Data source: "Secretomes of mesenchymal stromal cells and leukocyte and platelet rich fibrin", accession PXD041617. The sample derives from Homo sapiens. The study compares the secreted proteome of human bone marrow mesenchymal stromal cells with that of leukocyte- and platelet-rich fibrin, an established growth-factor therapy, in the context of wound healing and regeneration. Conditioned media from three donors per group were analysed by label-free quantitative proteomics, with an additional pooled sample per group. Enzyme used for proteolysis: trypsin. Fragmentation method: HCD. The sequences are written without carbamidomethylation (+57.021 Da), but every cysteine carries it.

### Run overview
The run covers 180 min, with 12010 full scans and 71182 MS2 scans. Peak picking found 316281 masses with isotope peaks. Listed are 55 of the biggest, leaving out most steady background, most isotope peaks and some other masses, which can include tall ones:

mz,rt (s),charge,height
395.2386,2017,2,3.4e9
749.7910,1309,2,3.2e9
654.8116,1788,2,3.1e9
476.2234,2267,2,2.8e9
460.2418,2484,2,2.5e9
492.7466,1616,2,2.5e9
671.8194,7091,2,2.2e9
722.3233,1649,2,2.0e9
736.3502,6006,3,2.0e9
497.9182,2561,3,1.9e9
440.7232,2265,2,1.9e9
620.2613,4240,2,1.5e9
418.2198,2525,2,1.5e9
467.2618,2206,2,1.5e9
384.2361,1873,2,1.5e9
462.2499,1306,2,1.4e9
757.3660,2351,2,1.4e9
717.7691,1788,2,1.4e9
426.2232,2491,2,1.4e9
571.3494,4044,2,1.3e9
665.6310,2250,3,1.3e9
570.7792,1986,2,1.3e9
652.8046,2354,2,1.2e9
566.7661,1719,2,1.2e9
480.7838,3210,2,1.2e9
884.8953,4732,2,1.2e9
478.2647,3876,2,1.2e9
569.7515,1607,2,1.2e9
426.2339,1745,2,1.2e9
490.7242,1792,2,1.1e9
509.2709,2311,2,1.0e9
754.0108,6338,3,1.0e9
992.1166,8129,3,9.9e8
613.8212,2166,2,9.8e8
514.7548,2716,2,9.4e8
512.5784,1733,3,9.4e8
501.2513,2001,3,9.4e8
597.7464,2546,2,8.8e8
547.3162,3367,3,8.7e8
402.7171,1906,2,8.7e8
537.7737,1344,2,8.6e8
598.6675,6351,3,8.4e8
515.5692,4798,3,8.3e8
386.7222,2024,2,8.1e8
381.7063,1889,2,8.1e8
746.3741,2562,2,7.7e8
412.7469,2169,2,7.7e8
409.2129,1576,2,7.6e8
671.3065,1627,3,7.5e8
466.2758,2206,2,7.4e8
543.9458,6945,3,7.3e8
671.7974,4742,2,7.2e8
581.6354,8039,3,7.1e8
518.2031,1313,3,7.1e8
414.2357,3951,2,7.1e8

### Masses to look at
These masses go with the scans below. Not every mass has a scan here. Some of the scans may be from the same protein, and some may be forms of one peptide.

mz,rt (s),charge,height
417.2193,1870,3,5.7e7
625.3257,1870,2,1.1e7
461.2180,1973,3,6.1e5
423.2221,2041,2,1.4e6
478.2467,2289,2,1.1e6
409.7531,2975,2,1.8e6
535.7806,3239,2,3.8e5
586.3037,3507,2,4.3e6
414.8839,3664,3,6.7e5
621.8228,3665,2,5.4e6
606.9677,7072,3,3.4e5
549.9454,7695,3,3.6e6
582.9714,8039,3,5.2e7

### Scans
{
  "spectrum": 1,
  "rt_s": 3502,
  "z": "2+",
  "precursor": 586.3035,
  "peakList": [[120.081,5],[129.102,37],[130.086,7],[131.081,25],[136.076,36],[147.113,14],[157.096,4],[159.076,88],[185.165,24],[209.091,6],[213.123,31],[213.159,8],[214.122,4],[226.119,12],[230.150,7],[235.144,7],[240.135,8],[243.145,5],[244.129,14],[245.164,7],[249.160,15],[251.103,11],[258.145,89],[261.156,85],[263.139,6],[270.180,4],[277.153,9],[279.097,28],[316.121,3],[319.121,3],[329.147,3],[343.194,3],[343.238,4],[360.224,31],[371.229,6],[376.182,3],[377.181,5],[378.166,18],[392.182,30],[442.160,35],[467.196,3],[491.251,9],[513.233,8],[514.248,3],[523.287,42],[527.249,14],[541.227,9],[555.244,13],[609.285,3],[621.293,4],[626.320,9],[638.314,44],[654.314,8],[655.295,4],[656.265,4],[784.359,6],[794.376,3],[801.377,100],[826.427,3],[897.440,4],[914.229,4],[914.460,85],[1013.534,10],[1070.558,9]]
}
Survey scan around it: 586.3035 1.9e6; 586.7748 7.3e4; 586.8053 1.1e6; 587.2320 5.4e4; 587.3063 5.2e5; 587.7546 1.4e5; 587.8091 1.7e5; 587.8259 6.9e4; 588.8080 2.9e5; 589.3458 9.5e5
Marked peaks:
y1 +K 147.113
y2 +N 261.156
y3 +V 360.224
y4 +Y 523.287
y5 +D 638.314
y6 +Y 801.377
y7 +L 914.460
y8 +V 1013.534
y9 +G 1070.558
b2 +TG 159.076
b3 +V 258.145
b4 +L 371.229
y1-18 129.102
y1-17 130.086
y2-18 243.145
y2-17 244.129
y3-17 343.194
y5-17 621.293
y7-17 897.440
b3-18 240.135
b7-18 794.376
a2 131.081
a3 230.150
internal GV 157.096
internal VL-28 185.165
internal VL 213.159
internal YV-28 235.144
internal LY-28 249.160
internal YD-28 251.103
internal YV 263.139
internal GVL 270.180
internal LY 277.153
internal YD 279.097
internal YVN 377.181
internal DYV 378.166
internal LYD 392.182
internal YDY 442.160
internal VLYD 491.251
internal YDYV 541.227
internal LYDY 555.244
imm(Y) 136.076
Ranking:
#1 TGVLYDYVNK: very strong

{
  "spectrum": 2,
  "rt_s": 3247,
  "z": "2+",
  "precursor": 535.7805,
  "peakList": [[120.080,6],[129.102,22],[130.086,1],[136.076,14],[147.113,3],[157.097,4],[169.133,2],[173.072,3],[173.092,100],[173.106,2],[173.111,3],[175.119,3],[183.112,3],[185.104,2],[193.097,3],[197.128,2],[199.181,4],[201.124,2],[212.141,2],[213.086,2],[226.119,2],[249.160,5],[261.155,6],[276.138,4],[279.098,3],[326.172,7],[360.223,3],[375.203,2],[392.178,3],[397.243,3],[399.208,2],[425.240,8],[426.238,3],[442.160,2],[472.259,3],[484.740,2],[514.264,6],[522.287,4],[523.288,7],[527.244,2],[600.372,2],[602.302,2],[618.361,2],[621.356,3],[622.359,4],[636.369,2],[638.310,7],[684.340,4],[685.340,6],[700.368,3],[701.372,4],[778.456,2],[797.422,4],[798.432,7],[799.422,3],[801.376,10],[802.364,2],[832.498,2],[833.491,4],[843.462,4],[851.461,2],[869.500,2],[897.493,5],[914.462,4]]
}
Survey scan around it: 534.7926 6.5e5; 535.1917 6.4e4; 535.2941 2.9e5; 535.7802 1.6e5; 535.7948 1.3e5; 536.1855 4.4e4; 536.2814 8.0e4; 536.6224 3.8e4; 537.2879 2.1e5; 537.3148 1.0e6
Against scan 1, this peptide measures about 101.05 Da lighter. The peaks in common include scan 1's y1, y2, y3, y4, y5, y6 and y7. Moved by the same mass: scan 1's b3 to 157.097 (b2 here).
Marked peaks:
y1 +K 147.113
y2 +N 261.155
y3 +V 360.223
y4 +Y 523.288
y5 +D 638.310
y6 +Y 801.376
y7 +L 914.462
b2 +GV 157.097
y1-17 130.086
a2 129.102
internal LYD 392.178
internal YDY 442.160
imm(Y) 136.076
Ranking:
#1 GVLYDYVNK: very strong

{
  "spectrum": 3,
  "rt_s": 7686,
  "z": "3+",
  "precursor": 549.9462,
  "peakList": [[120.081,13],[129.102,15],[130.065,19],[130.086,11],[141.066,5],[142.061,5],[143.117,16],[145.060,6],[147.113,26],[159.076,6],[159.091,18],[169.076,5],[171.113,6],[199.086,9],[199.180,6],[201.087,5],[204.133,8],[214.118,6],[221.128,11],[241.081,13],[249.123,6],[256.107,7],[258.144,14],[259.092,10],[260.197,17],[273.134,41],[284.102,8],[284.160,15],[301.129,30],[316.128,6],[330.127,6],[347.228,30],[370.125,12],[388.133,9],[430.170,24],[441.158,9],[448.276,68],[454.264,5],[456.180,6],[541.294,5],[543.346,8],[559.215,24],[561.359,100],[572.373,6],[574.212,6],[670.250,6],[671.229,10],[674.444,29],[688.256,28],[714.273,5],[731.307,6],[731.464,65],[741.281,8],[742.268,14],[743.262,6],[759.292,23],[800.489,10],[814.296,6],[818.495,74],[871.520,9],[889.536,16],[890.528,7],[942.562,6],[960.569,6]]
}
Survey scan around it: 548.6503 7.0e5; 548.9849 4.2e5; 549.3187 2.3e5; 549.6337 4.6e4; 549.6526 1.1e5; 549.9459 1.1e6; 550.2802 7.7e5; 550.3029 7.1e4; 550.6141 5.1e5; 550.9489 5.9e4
Marked peaks:
y1 +K 147.113
y2 +L 260.197
y3 +S 347.228
y4 +T 448.276
y5 +L 561.359
y6 +L 674.444
y7 +G 731.464
y8 +S 818.495
y9 +A 889.536
y10 +A 960.569
b2 +NW 301.129
b3 +E 430.170
b4 +E 559.215
b5 +E 688.256
b6 +A 759.292
y1-18 129.102
y1-17 130.086
y5-18 543.346
y8-18 800.489
y9-18 871.520
y10-18 942.562
b2-17 284.102
b5-18 670.250
b5-17 671.229
b6-18 741.281
b6-17 742.268
a2 273.134
internal AS-18 141.066
internal GL-28 143.117
internal SG 145.060
internal AS 159.076
internal GL 171.113
internal EA 201.087
internal EE-18 241.081
internal SGL 258.144
internal EE 259.092
internal WE 316.128
internal EEA 330.127
internal EEE-18 370.125
internal EEE 388.133
internal WEEE 574.212
imm(W) 159.091
Ranking:
#1 NWEEEAASGLLTSLK: very strong

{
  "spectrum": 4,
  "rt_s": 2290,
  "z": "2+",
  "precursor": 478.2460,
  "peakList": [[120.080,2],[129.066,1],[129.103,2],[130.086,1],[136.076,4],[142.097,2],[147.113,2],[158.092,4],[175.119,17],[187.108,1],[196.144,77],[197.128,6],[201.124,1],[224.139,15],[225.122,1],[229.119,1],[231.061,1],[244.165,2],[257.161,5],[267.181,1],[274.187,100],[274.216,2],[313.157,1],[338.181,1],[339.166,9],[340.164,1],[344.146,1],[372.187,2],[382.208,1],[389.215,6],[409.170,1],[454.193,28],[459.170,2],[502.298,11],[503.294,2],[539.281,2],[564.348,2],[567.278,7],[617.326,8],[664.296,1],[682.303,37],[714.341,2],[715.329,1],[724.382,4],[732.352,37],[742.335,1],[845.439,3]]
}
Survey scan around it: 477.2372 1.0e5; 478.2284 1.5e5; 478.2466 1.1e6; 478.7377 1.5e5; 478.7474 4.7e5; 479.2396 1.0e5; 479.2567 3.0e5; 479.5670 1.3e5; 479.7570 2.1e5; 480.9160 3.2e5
Marked peaks: -
Ranking: unassigned

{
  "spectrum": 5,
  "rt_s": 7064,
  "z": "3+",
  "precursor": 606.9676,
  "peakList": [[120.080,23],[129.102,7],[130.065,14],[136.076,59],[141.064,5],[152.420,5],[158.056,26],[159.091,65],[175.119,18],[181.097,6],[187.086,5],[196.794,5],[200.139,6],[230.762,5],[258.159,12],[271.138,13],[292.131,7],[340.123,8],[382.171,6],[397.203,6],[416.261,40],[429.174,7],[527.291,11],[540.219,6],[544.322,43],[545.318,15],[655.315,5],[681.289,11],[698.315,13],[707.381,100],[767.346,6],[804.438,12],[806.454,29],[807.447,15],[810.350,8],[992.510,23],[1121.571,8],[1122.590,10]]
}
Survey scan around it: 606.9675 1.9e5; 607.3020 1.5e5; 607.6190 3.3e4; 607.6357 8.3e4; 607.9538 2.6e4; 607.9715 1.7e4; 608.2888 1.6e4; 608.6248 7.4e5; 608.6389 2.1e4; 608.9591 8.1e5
Marked peaks:
y1 +R 175.119
y4 +GAI 416.261
y5 +Q 544.322
y6 +Y 707.381
y7 +V 806.454
y9 +EW 1121.571
b1 +(+43.01)-N 158.056
b2 +L 271.138
b6 698.315
y5-17 527.291
b3-17 382.171
b6-17 681.289
internal YQ 292.131
internal NNAE 429.174
imm(Y) 136.076
imm(W) 159.091
Ranking:
#1 (+43.01)-NLQNNAEWVYQGAIR: strong

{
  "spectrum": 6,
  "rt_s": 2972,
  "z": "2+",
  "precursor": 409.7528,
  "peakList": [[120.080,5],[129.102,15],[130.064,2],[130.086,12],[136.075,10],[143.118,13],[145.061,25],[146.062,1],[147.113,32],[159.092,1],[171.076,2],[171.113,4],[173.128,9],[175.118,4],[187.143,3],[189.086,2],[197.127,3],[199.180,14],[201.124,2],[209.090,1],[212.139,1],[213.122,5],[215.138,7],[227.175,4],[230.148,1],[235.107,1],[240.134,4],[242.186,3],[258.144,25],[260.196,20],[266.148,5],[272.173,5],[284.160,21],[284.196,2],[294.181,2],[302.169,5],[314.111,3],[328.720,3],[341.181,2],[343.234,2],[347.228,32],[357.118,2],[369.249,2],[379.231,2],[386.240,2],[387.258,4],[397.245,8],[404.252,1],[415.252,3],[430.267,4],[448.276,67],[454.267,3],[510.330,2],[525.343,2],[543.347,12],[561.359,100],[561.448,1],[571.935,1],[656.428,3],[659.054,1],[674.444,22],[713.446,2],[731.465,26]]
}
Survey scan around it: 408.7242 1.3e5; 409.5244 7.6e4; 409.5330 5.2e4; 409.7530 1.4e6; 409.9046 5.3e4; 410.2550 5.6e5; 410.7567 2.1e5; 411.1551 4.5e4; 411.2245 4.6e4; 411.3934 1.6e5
Against scan 3, this peptide measures about 829.33 Da lighter. Recurring here: that scan's y1, y2, y3, y4, y5, y6 and y7.
Marked peaks:
y1 +K 147.113
y2 +L 260.196
y3 +S 347.228
y4 +T 448.276
y5 +L 561.359
y6 +L 674.444
y7 +G 731.465
b2 +SG 145.061
b3 +L 258.144
y1-18 129.102
y1-17 130.086
y2-18 242.186
y4-18 430.267
y5-18 543.347
y6-18 656.428
y6-18^2 328.720
b3-18 240.134
b5-18 454.267
a3 230.148
internal GL-28 143.118
internal TS-18 171.076
internal GL 171.113
internal SL-28 173.128
internal LT-28 187.143
internal TS 189.086
internal LT-18 197.127
internal LL-28 199.180
internal SL 201.124
internal LT 215.138
internal LL 227.175
internal LTS-18 284.160
internal GLL 284.196
internal LTS 302.169
internal LLTS 415.252
Ranking:
#1 SGLLTSLK: very strong

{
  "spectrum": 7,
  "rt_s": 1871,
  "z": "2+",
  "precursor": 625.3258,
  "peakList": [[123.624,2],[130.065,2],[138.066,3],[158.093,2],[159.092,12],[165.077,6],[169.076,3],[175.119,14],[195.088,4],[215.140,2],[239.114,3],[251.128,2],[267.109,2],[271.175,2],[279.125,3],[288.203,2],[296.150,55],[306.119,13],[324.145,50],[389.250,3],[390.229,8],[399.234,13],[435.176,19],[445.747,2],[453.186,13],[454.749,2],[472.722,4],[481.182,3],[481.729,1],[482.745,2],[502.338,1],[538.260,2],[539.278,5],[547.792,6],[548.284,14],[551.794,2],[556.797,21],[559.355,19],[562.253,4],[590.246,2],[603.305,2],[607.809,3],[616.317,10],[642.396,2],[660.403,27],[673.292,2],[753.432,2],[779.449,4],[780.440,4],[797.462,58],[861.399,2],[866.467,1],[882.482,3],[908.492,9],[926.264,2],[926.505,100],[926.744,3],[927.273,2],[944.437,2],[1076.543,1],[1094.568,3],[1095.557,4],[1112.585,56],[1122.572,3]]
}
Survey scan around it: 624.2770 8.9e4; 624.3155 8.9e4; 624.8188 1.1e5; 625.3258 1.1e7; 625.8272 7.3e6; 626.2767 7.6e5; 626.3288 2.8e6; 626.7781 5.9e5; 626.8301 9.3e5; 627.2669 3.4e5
Marked peaks:
y1 +R 175.119
y2 +L 288.203
y3 +T 389.250
y4 +L 502.338
y5 +G 559.355
y6 +T 660.403
y7 +H 797.462
y7^2 399.234
y8 +E 926.505
y9 +W 1112.585
y9^2 556.797
b2 +HW 324.145
b3 +E 453.186
b4 +H 590.246
b7 +TGL 861.399
b8^2 +T 481.729
y1-17 158.093
y2-17 271.175
y6-18 642.396
y7-18 779.449
y7-17 780.440
y7-18^2 390.229
y8-18 908.492
y8-18^2 454.749
y9-18 1094.568
y9-17 1095.557
y9-18^2 547.792
y9-17^2 548.284
b3-18 435.176
b8-18 944.437
b8-18^2 472.722
a2 296.150
a4 562.253
parent-18^2 616.317
internal LT 215.140
internal HT 239.114
internal EH 267.109
imm(W) 159.092
Ranking:
#1 HWEHTGLTLR: very strong

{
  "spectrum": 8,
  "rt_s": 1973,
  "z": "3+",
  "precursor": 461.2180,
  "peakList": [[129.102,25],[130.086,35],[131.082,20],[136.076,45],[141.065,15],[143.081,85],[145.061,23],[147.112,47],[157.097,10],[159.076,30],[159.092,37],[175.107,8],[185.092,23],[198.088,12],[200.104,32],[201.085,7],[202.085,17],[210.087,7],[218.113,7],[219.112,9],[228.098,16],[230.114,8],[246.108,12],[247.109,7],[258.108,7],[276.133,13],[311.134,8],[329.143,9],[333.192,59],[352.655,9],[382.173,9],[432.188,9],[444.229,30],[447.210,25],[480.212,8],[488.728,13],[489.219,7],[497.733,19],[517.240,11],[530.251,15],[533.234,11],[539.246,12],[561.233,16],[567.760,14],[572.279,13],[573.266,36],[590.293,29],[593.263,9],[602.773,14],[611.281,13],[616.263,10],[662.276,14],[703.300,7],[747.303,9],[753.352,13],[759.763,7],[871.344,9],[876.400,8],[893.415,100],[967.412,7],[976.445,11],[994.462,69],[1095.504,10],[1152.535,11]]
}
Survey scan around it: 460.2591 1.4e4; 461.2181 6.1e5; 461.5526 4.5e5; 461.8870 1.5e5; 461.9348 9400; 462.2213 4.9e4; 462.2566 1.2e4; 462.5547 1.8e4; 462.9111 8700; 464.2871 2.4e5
Marked peaks: -
Ranking: unknown

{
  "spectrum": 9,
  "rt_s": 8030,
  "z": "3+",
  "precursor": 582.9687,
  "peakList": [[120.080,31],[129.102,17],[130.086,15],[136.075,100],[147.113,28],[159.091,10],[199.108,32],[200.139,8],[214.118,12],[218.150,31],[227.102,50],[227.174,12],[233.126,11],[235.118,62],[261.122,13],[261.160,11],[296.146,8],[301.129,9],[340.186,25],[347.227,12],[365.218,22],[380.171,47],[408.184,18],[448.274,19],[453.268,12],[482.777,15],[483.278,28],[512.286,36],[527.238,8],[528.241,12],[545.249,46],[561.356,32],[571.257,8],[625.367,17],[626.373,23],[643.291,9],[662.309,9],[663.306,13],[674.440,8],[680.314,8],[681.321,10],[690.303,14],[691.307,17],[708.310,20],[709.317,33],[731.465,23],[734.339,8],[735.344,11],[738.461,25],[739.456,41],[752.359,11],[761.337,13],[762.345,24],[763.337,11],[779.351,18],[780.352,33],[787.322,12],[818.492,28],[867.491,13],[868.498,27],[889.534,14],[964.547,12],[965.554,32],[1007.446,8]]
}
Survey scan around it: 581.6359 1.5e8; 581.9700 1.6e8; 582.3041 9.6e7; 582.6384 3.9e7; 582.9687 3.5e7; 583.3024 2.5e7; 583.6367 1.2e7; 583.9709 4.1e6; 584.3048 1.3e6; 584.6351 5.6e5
Relative to scan 3, the neutral mass is about 99.07 Da heavier. Shared peaks include scan 3's y1, y3, y4, y5, y6, y7, y8 and y9. Shifted by that mass: scan 3's b5 to 787.322 (b6 here).
Marked peaks:
y1 +K 147.113
y3 +SL 347.227
y4 +T 448.274
y5 +L 561.356
y6 +L 674.440
y7 +G 731.465
y8 +S 818.492
y9 +A 889.534
b2 +VN 214.118
b6 787.322
y1-18 129.102
y1-17 130.086
imm(W) 159.091
Ranking:
#1 VNWEEEAASGLLTSLK: very strong
Probably mixed in: HPYFYAPELLFFAK/3 at m/z 581.63, with y2 218.150, b2 235.118, y3 365.218, y4 512.286, b4 545.249, y5 625.367, b5 708.310, b6 779.351, y7 867.491, y8 964.547

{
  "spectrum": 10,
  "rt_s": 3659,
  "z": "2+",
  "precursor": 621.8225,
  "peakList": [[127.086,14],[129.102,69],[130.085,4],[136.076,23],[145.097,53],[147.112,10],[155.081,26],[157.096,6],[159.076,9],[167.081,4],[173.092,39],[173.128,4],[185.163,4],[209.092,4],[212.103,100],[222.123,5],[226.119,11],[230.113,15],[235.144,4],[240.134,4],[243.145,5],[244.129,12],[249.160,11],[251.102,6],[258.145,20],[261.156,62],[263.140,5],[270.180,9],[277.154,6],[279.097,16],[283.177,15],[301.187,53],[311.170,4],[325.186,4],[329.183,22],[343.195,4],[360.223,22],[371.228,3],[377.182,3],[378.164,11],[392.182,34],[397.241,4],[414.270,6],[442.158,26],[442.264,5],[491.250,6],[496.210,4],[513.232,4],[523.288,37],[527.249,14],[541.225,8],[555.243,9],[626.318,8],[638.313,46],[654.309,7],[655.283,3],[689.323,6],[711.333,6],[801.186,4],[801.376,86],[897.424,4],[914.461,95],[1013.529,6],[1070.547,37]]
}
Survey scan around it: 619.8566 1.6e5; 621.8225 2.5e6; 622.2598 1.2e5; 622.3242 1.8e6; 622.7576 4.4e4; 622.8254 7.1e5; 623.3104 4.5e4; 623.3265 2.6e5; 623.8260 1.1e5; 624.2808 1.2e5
Against scan 1, the neutral mass is about 71.04 Da heavier. The peaks in common include scan 1's y2, y3, y4, y5, y6, y7, y8 and y9. Shifted by that mass: scan 1's b2 to 230.113 (b3 here), b3 to 329.183 (b4 here), b4 to 442.264 (b5 here).
Marked peaks:
y1 +K 147.112
y2 +N 261.156
y3 +V 360.223
y4 +Y 523.288
y5 +D 638.313
y6 +Y 801.376
y7 +L 914.461
y8 +V 1013.529
y9 +G 1070.547
b2 +AT 173.092
b3 +G 230.113
b4 +V 329.183
b5 +L 442.264
y1-18 129.102
y1-17 130.085
y2-18 243.145
y2-17 244.129
y3-17 343.195
y6-18^2 392.182
b2-18 155.081
b3-18 212.103
b4-18 311.170
a2 145.097
a4 301.187
a5 414.270
internal GV 157.096
internal TG 159.076
internal YV-28 235.144
internal TGV-18 240.134
internal LY-28 249.160
internal YD-28 251.102
internal TGV 258.145
internal YV 263.140
internal GVL 270.180
internal LY 277.154
internal YD 279.097
internal TGVL 371.228
internal YVN 377.182
internal DYV 378.164
internal YDY 442.158
internal VLYD 491.250
internal YDYV 541.225
internal LYDY 555.243
imm(Y) 136.076
Ranking:
#1 ATGVLYDYVNK: very strong

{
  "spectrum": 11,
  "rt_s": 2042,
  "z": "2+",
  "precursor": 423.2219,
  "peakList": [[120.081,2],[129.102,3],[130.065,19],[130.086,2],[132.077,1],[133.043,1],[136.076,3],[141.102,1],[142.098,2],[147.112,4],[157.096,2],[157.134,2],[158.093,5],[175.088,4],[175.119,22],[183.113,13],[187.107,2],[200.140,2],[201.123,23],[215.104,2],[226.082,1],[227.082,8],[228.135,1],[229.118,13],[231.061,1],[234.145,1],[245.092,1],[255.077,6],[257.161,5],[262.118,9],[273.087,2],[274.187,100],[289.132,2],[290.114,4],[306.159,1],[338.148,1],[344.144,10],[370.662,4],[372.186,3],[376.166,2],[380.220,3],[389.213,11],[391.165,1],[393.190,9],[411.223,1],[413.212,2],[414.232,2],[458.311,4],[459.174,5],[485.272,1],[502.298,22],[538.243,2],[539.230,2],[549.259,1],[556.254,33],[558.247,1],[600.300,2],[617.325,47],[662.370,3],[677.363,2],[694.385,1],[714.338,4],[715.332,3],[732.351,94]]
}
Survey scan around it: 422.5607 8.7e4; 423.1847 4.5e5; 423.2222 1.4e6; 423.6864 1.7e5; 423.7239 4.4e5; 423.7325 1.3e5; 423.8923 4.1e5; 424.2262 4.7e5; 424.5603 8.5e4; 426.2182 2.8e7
Marked peaks:
y1 +R 175.119
y2 +V 274.187
y3 +D 389.213
y4 +I 502.298
y5 +D 617.325
y6 +D 732.351
b2 +ID 229.118
b3 +D 344.144
y1-17 158.093
y2-17 257.161
y3-17 372.186
y4-17 485.272
y5-17 600.300
y6-18 714.338
a2 201.123
internal DV-28 187.107
internal DV 215.104
internal DD 231.061
internal DDID 459.174
Ranking:
#1 IDDIDVR: very strong

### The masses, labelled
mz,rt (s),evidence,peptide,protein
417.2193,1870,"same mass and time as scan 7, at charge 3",HWEHTGLTLR,APOB
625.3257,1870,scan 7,HWEHTGLTLR,APOB
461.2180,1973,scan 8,no label,-
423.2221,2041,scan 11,IDDIDVR,APOB
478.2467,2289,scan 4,no label,-
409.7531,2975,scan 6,SGLLTSLK,APOB
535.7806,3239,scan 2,GVLYDYVNK,APOB
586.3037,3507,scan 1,TGVLYDYVNK,APOB
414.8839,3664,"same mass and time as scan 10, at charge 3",ATGVLYDYVNK,APOB
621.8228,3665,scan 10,ATGVLYDYVNK,APOB
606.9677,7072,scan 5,(+43.01)-NLQNNAEWVYQGAIR,APOB
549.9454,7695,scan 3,NWEEEAASGLLTSLK,APOB
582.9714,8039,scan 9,VNWEEEAASGLLTSLK,APOB

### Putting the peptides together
- Scans 1, 2, 3, 5, 6, 7, 9, 10 and 11: 9 peptides of Apolipoprotein B-100 (APOB, P04114). These scans cover residues 4056-4071, 4077-4087, 4089-4098, 4107-4121 and 4123-4129 of its 4563 residues.